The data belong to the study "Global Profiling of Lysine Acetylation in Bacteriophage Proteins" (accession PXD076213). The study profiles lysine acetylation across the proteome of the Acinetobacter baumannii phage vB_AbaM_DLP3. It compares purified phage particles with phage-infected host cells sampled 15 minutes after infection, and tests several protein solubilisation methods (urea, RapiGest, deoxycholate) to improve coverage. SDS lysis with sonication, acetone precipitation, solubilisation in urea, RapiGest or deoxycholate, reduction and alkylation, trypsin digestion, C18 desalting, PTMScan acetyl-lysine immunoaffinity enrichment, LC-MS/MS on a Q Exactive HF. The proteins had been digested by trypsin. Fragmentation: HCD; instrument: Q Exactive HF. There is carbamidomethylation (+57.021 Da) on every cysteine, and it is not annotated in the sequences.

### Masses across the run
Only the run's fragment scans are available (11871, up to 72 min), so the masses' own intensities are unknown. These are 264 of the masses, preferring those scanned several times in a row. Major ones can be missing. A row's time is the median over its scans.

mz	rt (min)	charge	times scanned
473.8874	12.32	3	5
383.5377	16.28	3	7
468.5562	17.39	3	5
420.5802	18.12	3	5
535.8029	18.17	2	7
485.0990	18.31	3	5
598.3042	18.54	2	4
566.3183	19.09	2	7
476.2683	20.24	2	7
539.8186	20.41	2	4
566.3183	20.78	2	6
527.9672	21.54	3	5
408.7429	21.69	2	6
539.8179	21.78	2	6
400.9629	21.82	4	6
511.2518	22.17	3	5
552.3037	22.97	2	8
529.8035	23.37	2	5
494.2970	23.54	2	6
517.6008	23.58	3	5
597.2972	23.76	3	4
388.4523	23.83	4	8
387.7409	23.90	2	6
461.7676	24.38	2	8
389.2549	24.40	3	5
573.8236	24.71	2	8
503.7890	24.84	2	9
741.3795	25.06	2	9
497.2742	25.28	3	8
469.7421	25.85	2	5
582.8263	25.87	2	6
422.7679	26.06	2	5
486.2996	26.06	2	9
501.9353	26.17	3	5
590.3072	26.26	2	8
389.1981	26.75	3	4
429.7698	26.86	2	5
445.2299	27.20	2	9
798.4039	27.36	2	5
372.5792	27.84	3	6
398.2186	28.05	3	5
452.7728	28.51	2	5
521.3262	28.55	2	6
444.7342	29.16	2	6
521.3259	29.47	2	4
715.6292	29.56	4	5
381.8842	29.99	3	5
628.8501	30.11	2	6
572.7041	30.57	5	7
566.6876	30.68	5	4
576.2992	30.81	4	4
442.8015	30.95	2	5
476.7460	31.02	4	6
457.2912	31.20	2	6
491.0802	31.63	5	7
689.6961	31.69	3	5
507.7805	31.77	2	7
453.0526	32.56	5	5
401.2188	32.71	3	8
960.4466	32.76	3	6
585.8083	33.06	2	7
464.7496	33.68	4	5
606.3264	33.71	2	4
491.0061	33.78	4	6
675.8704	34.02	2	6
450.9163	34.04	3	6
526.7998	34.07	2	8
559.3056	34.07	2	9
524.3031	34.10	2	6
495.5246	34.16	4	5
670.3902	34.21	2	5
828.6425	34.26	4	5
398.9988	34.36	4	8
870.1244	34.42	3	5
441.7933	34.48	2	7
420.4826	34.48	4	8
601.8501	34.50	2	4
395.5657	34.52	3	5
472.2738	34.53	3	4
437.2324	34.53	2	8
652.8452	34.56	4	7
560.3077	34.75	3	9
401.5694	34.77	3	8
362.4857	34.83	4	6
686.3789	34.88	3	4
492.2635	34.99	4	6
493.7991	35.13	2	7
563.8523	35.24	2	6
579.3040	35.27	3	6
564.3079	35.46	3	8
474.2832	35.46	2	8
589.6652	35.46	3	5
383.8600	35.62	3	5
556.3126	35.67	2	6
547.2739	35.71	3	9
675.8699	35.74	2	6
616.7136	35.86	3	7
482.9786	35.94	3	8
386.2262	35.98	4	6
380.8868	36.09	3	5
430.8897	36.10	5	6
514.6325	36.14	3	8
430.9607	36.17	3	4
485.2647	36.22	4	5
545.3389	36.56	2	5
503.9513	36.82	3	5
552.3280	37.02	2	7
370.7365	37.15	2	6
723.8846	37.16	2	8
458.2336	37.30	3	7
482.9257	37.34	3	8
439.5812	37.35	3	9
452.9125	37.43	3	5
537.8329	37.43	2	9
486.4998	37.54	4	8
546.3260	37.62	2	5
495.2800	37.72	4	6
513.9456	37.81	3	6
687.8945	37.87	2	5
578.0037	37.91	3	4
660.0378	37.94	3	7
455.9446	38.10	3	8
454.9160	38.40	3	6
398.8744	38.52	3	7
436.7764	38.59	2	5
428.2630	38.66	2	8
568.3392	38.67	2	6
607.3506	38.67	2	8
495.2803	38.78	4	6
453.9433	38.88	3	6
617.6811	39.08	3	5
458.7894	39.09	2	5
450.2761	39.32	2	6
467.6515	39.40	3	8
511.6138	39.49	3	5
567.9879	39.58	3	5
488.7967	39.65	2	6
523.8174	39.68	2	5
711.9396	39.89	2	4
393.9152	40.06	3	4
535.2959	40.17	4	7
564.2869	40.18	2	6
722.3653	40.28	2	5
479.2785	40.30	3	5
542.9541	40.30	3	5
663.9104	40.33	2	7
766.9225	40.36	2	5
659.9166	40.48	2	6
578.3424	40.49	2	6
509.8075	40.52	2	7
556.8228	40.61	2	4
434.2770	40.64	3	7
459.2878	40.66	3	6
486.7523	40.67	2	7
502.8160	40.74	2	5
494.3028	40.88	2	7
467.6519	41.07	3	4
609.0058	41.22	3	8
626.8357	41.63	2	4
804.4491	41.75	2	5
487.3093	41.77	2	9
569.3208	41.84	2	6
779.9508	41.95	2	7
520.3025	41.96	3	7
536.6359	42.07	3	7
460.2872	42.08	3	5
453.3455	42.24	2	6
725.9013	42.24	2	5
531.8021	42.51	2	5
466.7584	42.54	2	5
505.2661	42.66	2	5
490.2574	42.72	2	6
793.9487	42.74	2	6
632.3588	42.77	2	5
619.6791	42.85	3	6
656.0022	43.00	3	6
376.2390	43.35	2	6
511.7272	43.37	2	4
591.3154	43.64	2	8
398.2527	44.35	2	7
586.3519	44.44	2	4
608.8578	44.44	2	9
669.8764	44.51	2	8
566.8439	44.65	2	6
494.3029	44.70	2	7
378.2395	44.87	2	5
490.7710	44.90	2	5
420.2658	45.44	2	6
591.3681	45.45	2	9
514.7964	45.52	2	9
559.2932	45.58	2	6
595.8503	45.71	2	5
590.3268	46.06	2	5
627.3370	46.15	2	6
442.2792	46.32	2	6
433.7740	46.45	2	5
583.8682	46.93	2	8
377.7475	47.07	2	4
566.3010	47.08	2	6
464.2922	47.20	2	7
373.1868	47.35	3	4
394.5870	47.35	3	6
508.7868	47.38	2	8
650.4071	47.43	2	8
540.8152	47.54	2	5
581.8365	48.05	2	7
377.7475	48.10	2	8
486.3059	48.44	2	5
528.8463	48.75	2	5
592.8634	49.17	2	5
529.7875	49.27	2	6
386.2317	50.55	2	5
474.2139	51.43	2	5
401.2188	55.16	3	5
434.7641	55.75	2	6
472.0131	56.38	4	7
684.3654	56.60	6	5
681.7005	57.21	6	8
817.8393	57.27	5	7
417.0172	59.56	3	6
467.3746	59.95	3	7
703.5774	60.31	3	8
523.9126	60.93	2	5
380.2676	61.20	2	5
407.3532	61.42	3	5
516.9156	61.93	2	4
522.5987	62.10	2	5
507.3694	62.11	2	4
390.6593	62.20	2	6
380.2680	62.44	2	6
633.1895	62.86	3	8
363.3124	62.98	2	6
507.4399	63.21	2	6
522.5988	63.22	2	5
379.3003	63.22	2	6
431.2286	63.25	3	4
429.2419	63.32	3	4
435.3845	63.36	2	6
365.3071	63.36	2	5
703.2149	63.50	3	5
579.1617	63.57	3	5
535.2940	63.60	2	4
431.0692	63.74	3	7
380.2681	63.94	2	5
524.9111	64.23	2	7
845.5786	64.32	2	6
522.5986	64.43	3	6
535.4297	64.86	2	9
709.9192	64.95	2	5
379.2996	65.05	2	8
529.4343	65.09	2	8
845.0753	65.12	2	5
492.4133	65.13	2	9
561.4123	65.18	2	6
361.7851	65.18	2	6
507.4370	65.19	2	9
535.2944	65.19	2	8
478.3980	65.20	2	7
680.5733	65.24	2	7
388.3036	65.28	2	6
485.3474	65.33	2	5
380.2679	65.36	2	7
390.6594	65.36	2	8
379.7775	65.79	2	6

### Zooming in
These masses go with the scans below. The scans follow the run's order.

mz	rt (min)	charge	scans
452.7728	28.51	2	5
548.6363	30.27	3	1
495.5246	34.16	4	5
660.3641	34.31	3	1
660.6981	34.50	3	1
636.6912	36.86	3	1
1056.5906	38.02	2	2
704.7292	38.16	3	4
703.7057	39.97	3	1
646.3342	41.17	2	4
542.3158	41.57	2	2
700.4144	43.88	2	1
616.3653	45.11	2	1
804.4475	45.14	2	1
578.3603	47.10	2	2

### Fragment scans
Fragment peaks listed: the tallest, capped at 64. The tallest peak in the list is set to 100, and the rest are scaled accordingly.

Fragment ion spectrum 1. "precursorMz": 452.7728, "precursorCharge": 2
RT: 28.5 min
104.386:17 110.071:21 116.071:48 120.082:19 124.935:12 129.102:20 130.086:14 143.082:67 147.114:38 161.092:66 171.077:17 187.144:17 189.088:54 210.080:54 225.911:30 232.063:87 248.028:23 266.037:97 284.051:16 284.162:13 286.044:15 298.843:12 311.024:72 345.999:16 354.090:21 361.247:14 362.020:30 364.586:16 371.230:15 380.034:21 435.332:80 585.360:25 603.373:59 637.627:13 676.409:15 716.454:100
Interpretation: TSITELLK
Reliability: possible, 45%
Alternatives: TSLTELIK, possible, 45%
These differ only by I and L, which have the same mass.
Explained peaks (first sequence): 129.10: y1-H2O, 130.09: y1-NH3, 147.11: y1, 161.09: a2, 171.08: b2-H2O, 189.09: b2, 284.16: b3-H2O, 585.36: y5-H2O, 603.37: y5, 716.45: y6

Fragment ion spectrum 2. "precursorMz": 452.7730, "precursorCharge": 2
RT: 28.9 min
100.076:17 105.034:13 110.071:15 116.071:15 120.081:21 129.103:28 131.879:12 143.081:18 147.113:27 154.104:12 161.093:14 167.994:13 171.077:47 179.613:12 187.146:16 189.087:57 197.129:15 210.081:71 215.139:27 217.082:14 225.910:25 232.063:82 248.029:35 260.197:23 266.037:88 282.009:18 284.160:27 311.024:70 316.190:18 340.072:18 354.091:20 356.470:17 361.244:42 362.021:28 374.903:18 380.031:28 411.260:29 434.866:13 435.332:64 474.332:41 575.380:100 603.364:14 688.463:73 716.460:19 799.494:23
Interpretation: TSITELLK
Reliability: possible, 45%
Alternatives: TSLTELIK, possible, 45%
These differ only by I and L, which have the same mass.
Explained peaks (first sequence): 129.10: y1-H2O, 147.11: y1, 161.09: a2, 171.08: b2-H2O, 189.09: b2, 260.20: y2, 284.16: b3-H2O, 603.36: y5, 716.46: y6

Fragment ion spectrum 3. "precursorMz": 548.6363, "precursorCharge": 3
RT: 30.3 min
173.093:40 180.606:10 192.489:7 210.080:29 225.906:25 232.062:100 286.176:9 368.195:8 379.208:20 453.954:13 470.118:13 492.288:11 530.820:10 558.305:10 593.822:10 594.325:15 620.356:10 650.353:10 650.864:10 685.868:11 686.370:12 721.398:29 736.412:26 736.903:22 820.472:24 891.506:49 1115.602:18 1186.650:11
Interpretation: TATAIASHAVTQIGFR
Reliability: confident, 99%
Explained peaks: 173.09: b2, 286.18: TAI internal, 368.20: b8-H2O++, 379.21: y3, 492.29: y4, 558.31: y10++, 593.82: y11++, 620.36: y5, 650.35: y12++, 685.87: y13++, 686.37: y13++ isotope, 721.40: y6, 736.41: y14++, 820.47: y7, 891.51: y8, 1115.60: y10, 1186.65: y11

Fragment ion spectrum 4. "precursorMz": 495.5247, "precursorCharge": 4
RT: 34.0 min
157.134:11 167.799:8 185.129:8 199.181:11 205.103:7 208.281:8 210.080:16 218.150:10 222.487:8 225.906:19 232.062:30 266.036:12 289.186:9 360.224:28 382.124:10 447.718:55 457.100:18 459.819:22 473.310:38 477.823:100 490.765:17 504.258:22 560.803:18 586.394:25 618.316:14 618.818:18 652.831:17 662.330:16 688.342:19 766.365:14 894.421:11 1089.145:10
Interpretation: YATHHGVQILDSAIIAAAK
Reliability: confident, 99%
Explained peaks: 157.13: AI-CO internal, 185.13: AI internal, 218.15: y2, 289.19: y3, 360.22: y4, 447.72: b8++, 473.31: y5, 504.26: b9++, 560.80: b10++, 586.39: y6, 618.32: b11++, 618.82: b11++ isotope, 652.83: b12-H2O++, 688.34: b13-H2O++, 766.37: b7, 894.42: b8

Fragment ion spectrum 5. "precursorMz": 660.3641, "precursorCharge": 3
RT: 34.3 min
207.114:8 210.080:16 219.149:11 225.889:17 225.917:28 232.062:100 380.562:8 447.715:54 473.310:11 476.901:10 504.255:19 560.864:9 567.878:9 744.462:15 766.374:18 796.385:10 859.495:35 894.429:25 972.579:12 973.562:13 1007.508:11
The same neutral mass as scan 4, in a different charge state and at about the same time. Shared peaks include that scan's b7, b8, b8++, b9++ and y5.
Interpretation: YATHHGVQILDSAIIAAAK
Reliability: probable, 90%
Explained peaks: 207.11: a2, 447.72: b8++, 473.31: y5, 504.26: b9++, 744.46: y8, 766.37: b7, 859.50: y9, 894.43: b8, 972.58: y10, 1007.51: b9

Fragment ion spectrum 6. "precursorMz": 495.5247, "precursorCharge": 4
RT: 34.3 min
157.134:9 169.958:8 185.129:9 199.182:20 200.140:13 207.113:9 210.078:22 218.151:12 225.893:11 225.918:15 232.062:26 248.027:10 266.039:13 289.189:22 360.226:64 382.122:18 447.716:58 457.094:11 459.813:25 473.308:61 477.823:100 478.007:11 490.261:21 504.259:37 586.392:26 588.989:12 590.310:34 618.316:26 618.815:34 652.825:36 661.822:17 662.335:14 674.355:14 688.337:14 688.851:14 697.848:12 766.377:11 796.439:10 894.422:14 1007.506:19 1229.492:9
The same precursor as scan 4 and at about the same time. The peaks in common include scan 4's b8++, b9++, b11++, y2, y3, y4, y5 and y6.
Interpretation: YATHHGVQILDSAIIAAAK
Reliability: confident, 99%
Explained peaks: 157.13: AI-CO internal, 185.13: AI internal, 200.14: y2-H2O, 207.11: a2, 218.15: y2, 289.19: y3, 360.23: y4, 447.72: b8++, 473.31: y5, 504.26: b9++, 586.39: y6, 618.32: b11++, 618.82: b11++ isotope, 652.83: b12-H2O++, 661.82: b12++, 688.34: b13-H2O++, 766.38: b7, 894.42: b8, 1007.51: b9

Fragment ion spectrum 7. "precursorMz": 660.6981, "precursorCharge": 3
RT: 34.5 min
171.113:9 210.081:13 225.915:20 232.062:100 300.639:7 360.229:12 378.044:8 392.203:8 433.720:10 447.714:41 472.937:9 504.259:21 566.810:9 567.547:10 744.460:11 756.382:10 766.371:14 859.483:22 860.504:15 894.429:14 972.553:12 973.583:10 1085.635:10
Interpretation: YATHHGVQILDSAIIAAAK picked at isotope +1
Reliability: probable, 90%
Explained peaks: 360.23: y4, 447.71: b8++, 504.26: b9++, 744.46: y8, 766.37: b7, 859.48: y9, 894.43: b8, 972.55: y10, 1085.64: y11

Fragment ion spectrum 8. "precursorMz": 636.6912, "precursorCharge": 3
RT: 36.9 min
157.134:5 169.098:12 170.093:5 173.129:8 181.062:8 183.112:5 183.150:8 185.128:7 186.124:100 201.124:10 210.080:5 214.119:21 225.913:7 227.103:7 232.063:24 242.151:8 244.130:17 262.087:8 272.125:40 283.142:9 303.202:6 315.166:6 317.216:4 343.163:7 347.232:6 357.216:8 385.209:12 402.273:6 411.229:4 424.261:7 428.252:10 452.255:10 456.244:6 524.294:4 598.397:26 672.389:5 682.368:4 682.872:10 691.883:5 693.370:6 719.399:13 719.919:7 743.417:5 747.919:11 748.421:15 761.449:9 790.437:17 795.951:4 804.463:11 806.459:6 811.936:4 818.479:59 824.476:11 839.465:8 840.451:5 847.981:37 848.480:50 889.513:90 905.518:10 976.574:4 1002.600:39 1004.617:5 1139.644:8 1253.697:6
Interpretation: NVSIIQNHIVAGSLDSLK
Reliability: confident, 99%
Explained peaks: 173.13: SI-CO internal, 186.12: a2, 201.12: SI internal, 214.12: b2, 242.15: IQ internal, 283.14: b3-H2O, 347.23: y3, 682.37: y13-H2O++, 682.87: y13-NH3++, 719.40: y7, 747.92: y14++, 748.42: y14++ isotope, 790.44: y8, 795.95: y15-NH3++, 804.46: y15++, 839.47: y16-NH3++, 847.98: y16++, 848.48: y16++ isotope, 889.51: y9, 1002.60: y10, 1139.64: y11, 1253.70: y12

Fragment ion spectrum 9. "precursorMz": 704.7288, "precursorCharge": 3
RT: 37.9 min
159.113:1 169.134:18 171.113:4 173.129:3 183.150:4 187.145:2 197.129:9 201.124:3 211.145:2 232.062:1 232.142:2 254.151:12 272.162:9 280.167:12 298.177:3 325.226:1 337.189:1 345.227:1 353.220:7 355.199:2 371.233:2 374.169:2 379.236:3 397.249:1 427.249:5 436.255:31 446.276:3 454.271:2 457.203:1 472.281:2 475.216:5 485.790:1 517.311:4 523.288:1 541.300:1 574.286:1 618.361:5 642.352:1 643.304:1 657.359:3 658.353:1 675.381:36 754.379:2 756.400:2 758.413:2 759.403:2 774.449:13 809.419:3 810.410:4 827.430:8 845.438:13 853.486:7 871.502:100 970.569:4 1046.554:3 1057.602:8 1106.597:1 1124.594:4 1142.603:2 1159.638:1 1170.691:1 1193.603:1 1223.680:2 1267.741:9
Interpretation: GLTVTSTNAPISVPVGTATLGR
Reliability: confident, 99%
Explained peaks: 169.13: VP-CO internal, 171.11: b2, 173.13: TV-CO internal, 183.15: PI-CO internal, 197.13: VP internal, 201.12: TV internal, 211.15: PI internal, 232.14: y2, 254.15: b3-H2O, 272.16: b3, 280.17: PIS-H2O internal, 298.18: PIS internal, 345.23: y3, 353.22: b4-H2O, 355.20: PVGT internal, 371.23: b4, 374.17: STNA internal, 397.25: PISV internal, 427.25: y9-H2O++, 436.26: y9++, 446.28: y4, 454.27: b5-H2O, 472.28: b5, 485.79: y10++, 517.31: y5, 541.30: b6-H2O, 618.36: y6, 642.35: b7-H2O, 658.35: y7-NH3, 675.38: y7, 756.40: b8-H2O, 774.45: y8, 827.43: b9-H2O, 845.44: b9, 853.49: y9-H2O, 871.50: y9, 970.57: y10, 1057.60: y11, 1124.59: b12-H2O, 1142.60: b12, 1170.69: y12, 1223.68: b13-H2O, 1267.74: y13

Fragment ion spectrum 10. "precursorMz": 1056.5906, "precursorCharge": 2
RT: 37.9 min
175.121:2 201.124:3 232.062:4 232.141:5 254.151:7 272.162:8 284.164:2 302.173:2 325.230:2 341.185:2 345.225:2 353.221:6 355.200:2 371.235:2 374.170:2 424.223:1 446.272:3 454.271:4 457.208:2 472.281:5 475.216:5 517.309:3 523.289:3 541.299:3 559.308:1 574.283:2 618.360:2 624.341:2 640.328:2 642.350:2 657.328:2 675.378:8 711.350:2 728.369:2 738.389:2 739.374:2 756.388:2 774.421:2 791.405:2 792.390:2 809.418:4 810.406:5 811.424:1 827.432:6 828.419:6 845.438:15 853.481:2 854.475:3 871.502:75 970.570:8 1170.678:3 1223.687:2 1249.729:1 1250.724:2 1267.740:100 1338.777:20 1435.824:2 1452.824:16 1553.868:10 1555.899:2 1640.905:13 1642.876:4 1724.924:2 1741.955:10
Same neutral mass as scan 9, in a different charge state and at about the same time. Recurring here: that scan's y4, y5, y6, y7, y9, y10, y12 and y13.
Interpretation: GLTVTSTNAPISVPVGTATLGR
Reliability: confident, 99%
Explained peaks: 175.12: y1, 201.12: TV internal, 232.14: y2, 254.15: b3-H2O, 272.16: b3, 302.17: TVT internal, 345.23: y3, 353.22: b4-H2O, 355.20: PVGT internal, 371.24: b4, 374.17: STNA internal, 446.27: y4, 454.27: b5-H2O, 472.28: b5, 517.31: y5, 541.30: b6-H2O, 559.31: b6, 618.36: y6, 642.35: b7-H2O, 675.38: y7, 756.39: b8-H2O, 827.43: b9-H2O, 828.42: b9-NH3, 845.44: b9, 853.48: y9-H2O, 854.48: y9-NH3, 871.50: y9, 970.57: y10, 1170.68: y12, 1249.73: y13-H2O, 1250.72: y13-NH3, 1267.74: y13, 1338.78: y14, 1452.82: y15, 1553.87: y16, 1640.91: y17, 1724.92: y18-NH3, 1741.96: y18

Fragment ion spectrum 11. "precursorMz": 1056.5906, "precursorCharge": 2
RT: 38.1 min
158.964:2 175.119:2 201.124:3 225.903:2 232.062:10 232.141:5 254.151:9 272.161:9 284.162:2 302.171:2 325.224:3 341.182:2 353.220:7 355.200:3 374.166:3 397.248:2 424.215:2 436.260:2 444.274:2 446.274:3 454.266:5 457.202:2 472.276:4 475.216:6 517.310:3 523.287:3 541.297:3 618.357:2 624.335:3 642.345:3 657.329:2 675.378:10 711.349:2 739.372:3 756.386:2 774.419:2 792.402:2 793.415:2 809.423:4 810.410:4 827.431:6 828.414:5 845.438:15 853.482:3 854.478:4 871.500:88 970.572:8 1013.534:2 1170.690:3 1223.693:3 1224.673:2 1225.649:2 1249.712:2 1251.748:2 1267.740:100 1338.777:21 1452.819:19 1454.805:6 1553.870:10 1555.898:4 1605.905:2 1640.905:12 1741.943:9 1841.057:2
The same precursor as scan 10 and at about the same time. The peaks in common include that scan's y10, y12, y13, y14, y15, y16, y17 and y18.
Interpretation: GLTVTSTNAPISVPVGTATLGR
Reliability: confident, 99%
Explained peaks: 175.12: y1, 201.12: TV internal, 232.14: y2, 254.15: b3-H2O, 272.16: b3, 284.16: SVP internal, 302.17: TVT internal, 353.22: b4-H2O, 355.20: PVGT internal, 374.17: STNA internal, 397.25: PISV internal, 446.27: y4, 454.27: b5-H2O, 472.28: b5, 517.31: y5, 541.30: b6-H2O, 618.36: y6, 642.35: b7-H2O, 675.38: y7, 756.39: b8-H2O, 827.43: b9-H2O, 828.41: b9-NH3, 845.44: b9, 854.48: y9-NH3, 871.50: y9, 970.57: y10, 1170.69: y12, 1267.74: y13, 1338.78: y14, 1452.82: y15, 1553.87: y16, 1640.91: y17, 1741.94: y18

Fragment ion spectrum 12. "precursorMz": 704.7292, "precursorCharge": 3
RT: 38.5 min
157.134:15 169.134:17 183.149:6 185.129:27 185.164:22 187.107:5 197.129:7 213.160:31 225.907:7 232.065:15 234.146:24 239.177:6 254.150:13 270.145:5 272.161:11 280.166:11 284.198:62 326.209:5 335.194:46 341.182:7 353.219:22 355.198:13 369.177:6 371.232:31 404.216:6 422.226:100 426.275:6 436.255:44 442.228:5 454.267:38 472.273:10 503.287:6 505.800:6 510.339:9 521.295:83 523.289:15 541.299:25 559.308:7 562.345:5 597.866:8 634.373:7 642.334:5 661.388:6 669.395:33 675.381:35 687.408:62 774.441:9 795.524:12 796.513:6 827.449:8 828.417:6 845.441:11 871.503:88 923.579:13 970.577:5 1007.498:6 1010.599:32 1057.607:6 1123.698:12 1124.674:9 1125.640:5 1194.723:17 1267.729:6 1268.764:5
Same neutral mass as scan 10, in a different charge state. The peaks in common include scan 10's b4, b5, b6, b9, y7, y9, y10 and y13.
Interpretation: GLTVTSTNAPISVPVGTATLGR
Reliability: probable, 90%
Explained peaks: 254.15: b3-H2O, 272.16: b3, 353.22: b4-H2O, 355.20: PVGT internal, 371.23: b4, 436.26: y9++, 454.27: b5-H2O, 472.27: b5, 541.30: b6-H2O, 559.31: b6, 634.37: y13++, 642.33: b7-H2O, 661.39: y14-NH3++, 675.38: y7, 774.44: y8, 828.42: b9-NH3, 845.44: b9, 871.50: y9, 970.58: y10, 1057.61: y11, 1267.73: y13
Looks chimeric with: VLALSQATIHLLK/2 at m/z 703.94, with 213.16: b2, 284.20: b3, 510.34: y4, 1010.60: y9, 1194.72: y11

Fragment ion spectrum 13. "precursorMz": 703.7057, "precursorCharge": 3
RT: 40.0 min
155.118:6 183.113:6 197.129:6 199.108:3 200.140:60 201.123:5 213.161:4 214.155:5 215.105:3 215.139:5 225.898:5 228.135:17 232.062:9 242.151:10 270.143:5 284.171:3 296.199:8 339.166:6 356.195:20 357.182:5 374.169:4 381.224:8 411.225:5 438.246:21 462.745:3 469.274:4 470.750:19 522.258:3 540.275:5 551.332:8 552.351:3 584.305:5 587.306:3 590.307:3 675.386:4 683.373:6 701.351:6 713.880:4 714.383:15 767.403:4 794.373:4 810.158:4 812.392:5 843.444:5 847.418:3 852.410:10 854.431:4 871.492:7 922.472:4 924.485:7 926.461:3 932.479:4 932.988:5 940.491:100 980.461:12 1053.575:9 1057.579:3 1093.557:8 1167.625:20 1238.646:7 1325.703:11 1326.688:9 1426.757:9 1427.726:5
Interpretation: NLQLDVTSANLPEYLGPHK
Reliability: confident, 99%
Explained peaks: 183.11: VT-H2O internal, 200.14: a2, 201.12: VT internal, 214.16: LQ-CO internal, 215.11: DV internal, 228.14: b2, 242.15: LQ internal, 284.17: y2, 339.17: b3-NH3, 356.20: b3, 374.17: TSAN internal, 381.22: y3, 438.25: y4, 469.27: b4, 470.75: y8++, 551.33: y5, 584.31: b5, 683.37: b6, 713.88: y13++, 714.38: y6, 767.40: b7-NH3, 812.39: y15-NH3++, 843.44: y7, 854.43: b8-NH3, 922.47: y8-H2O, 924.49: b9-H2O, 932.48: y17-H2O++, 932.99: y17-NH3++, 940.49: y8, 1053.58: y9, 1167.63: y10, 1238.65: y11, 1325.70: y12, 1426.76: y13

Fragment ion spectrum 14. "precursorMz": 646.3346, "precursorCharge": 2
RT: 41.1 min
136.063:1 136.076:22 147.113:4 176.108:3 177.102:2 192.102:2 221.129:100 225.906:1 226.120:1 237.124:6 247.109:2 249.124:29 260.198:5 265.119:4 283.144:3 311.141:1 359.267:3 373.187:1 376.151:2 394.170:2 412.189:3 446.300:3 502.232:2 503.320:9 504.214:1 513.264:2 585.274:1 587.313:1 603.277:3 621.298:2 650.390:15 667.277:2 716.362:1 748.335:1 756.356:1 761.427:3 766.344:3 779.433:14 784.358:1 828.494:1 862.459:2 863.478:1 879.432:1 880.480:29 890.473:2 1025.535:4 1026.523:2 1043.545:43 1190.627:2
Interpretation: TFYTEFGSVLK
Reliability: confident, 99%
Explained peaks: 136.08: immonium Y, 147.11: y1, 221.13: a2, 237.12: YT-CO internal, 247.11: YT-H2O internal, 249.12: b2, 260.20: y2, 265.12: YT internal, 283.14: FY-CO internal, 311.14: FY internal, 359.27: y3, 412.19: b3, 446.30: y4, 503.32: y5, 650.39: y6, 761.43: y7-H2O, 779.43: y7, 880.48: y8, 1025.54: y9-H2O, 1026.52: y9-NH3, 1043.55: y9

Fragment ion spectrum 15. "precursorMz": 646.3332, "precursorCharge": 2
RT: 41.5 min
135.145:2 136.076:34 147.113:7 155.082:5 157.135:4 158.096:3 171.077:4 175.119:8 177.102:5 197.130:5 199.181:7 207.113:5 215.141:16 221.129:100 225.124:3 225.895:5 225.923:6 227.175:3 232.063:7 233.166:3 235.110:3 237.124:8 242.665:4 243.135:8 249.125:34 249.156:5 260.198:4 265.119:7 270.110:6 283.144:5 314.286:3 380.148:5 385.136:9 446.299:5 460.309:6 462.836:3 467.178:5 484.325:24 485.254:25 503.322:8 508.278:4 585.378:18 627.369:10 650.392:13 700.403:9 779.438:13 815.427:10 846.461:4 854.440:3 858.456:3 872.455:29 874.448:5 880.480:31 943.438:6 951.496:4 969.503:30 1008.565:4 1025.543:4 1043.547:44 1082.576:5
Same precursor as scan 14 and at about the same time. Recurring here: scan 14's y1, y2, y4, y5, y6, y7, y8 and y9.
Interpretation: TFYTEFGSVLK
Reliability: confident, 99%
Explained peaks: 136.08: immonium Y, 147.11: y1, 221.13: a2, 237.12: YT-CO internal, 249.13: b2, 260.20: y2, 265.12: YT internal, 446.30: y4, 503.32: y5, 650.39: y6, 779.44: y7, 880.48: y8, 1025.54: y9-H2O, 1043.55: y9
Looks chimeric with: ELLSTYDFPGDDTPVIR/3 at m/z 646.66, with 175.12: y1, 243.14: b2, 484.33: y4, 585.38: y5, 700.40: y6, 815.43: y7, 872.46: y8, 969.50: y9

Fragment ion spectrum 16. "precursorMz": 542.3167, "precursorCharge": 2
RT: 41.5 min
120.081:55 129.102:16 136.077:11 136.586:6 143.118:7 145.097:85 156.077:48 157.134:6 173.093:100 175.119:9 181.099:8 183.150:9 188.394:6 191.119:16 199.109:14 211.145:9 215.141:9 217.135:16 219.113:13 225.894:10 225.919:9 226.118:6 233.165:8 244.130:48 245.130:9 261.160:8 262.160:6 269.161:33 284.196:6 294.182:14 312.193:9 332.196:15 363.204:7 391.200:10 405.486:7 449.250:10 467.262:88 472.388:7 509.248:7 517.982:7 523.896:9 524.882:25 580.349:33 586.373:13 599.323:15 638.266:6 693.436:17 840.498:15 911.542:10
Interpretation: TAAFLLPTLH
Reliability: confident, 99%
Explained peaks: 120.08: immonium F, 145.10: a2, 156.08: y1, 173.09: b2, 181.10: PT-H2O internal, 183.15: LP-CO internal, 191.12: AF-CO internal, 199.11: PT internal, 211.15: LP internal, 215.14: TL internal, 219.11: AF internal, 226.12: b3-H2O, 233.17: FL-CO internal, 244.13: b3, 261.16: FL internal, 269.16: y2, 294.18: LPT-H2O internal, 312.19: LPT internal, 332.20: AFL internal, 363.20: a4, 391.20: b4, 449.25: y4-H2O, 467.26: y4, 580.35: y5, 693.44: y6, 840.50: y7, 911.54: y8

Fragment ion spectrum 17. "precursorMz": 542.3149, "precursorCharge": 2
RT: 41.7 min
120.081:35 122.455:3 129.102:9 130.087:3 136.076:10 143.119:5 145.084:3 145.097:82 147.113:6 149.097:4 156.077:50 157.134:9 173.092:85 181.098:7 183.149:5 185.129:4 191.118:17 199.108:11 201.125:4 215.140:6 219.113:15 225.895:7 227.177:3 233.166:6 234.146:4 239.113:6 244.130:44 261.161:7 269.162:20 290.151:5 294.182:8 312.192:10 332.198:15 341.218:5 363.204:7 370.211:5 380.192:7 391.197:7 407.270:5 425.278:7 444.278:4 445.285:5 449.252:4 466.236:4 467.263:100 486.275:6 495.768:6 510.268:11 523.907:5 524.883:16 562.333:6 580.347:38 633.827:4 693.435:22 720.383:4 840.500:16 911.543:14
The same precursor as scan 16 and at about the same time. Shared peaks include scan 16's b4, y1, y2, y4, y5, y6, y7 and y8.
Interpretation: TAAFLLPTLH
Reliability: confident, 99%
Explained peaks: 120.08: immonium F, 145.10: a2, 156.08: y1, 173.09: b2, 181.10: PT-H2O internal, 191.12: AF-CO internal, 199.11: PT internal, 215.14: TL internal, 219.11: AF internal, 227.18: LL internal, 233.17: FL-CO internal, 244.13: b3, 261.16: FL internal, 269.16: y2, 290.15: AAF internal, 294.18: LPT-H2O internal, 312.19: LPT internal, 332.20: AFL internal, 363.20: a4, 370.21: y3, 391.20: b4, 425.28: LLPT internal, 445.29: AFLL internal, 449.25: y4-H2O, 467.26: y4, 486.28: b5-H2O, 562.33: y5-H2O, 580.35: y5, 693.44: y6, 840.50: y7, 911.54: y8

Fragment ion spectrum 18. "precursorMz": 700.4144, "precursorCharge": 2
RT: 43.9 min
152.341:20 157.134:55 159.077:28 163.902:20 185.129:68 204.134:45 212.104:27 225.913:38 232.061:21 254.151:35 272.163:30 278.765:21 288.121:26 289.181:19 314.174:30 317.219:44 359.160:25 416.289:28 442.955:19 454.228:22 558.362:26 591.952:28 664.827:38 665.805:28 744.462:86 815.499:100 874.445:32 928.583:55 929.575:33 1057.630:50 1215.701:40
Interpretation: LASAELASVAAVLGK
Reliability: confident, 99%
Explained peaks: 157.13: a2, 159.08: AS internal, 185.13: b2, 204.13: y2, 254.15: b3-H2O, 272.16: b3, 288.12: SAE internal, 314.17: AEL internal, 317.22: y3, 416.29: y4, 454.23: b5-H2O, 558.36: y6, 744.46: y8, 815.50: y9, 928.58: y10, 1057.63: y11, 1215.70: y13

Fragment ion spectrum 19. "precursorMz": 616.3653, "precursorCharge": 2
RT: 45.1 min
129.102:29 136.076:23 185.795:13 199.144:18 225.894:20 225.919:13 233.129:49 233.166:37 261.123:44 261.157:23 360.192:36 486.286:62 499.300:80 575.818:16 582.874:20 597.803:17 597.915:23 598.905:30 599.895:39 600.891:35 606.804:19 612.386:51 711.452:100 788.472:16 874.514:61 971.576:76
Interpretation: IFPYVLPNLR
Reliability: confident, 99%
Explained peaks: 136.08: immonium Y, 233.13: PY-CO internal, 233.17: a2, 261.12: PY internal, 261.16: b2, 360.19: PYV internal, 486.29: y8++, 499.30: y4, 612.39: y5, 711.45: y6, 874.51: y7, 971.58: y8

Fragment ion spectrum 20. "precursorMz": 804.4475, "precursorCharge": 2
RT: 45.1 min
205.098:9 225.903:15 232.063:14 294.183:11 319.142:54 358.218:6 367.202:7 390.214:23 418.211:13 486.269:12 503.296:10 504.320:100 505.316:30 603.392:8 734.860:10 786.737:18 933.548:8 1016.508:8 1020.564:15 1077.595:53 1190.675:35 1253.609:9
Interpretation: FGNVLGSSGSVVPLFK
Reliability: confident, 99%
Explained peaks: 205.10: b2, 294.18: y2, 319.14: b3, 390.21: a4, 418.21: b4, 504.32: y4, 603.39: y5, 933.55: y9, 1020.56: y10, 1077.60: y11, 1190.68: y12

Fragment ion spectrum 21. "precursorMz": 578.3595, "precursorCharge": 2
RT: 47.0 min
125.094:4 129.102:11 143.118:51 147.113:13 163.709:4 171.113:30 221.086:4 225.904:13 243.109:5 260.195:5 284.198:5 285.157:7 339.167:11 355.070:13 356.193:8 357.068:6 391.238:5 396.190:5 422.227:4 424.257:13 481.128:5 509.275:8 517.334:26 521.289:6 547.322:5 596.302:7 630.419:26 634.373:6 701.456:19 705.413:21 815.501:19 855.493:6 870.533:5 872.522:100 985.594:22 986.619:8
Interpretation: GLIGNALGSILK
Reliability: confident, 99%
Explained peaks: 129.10: y1-H2O, 143.12: a2, 147.11: y1, 171.11: b2, 243.11: GNA internal, 260.20: y2, 284.20: b3, 285.16: IGN internal, 356.19: IGNA internal, 509.28: b6-NH3, 517.33: y5, 630.42: y6, 701.46: y7, 815.50: y8, 855.49: y9-NH3, 872.52: y9, 985.59: y10

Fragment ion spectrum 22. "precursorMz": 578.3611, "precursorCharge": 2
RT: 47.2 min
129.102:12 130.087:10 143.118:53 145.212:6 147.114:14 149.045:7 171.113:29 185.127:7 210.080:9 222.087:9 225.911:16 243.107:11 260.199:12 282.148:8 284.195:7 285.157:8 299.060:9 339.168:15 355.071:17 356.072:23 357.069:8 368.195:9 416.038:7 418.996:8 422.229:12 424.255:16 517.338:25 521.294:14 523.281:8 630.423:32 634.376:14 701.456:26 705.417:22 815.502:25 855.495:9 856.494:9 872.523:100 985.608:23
Same precursor as scan 21 and at about the same time. Recurring here: that scan's y1, y2, y5, y6, y7, y8, y9 and y10.
Interpretation: GLIGNALGSILK
Reliability: confident, 99%
Explained peaks: 129.10: y1-H2O, 130.09: y1-NH3, 143.12: a2, 147.11: y1, 171.11: b2, 185.13: AL internal, 243.11: GNA internal, 260.20: y2, 284.20: b3, 285.16: IGN internal, 517.34: y5, 630.42: y6, 701.46: y7, 815.50: y8, 855.50: y9-NH3, 856.49: y9-NH3 isotope, 872.52: y9, 985.61: y10

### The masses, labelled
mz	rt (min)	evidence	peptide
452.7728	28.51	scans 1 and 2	TSITELLK (I or L uncertain)
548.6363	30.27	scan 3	TATAIASHAVTQIGFR
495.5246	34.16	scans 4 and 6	YATHHGVQILDSAIIAAAK
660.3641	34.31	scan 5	YATHHGVQILDSAIIAAAK
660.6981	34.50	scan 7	YATHHGVQILDSAIIAAAK picked at isotope +1
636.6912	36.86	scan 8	NVSIIQNHIVAGSLDSLK
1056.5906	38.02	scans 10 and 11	GLTVTSTNAPISVPVGTATLGR
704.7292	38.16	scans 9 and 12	GLTVTSTNAPISVPVGTATLGR
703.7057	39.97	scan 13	NLQLDVTSANLPEYLGPHK
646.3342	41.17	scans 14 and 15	TFYTEFGSVLK
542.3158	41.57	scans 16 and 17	TAAFLLPTLH
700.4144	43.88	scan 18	LASAELASVAAVLGK
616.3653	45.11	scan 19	IFPYVLPNLR
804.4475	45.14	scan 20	FGNVLGSSGSVVPLFK
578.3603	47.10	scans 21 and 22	GLIGNALGSILK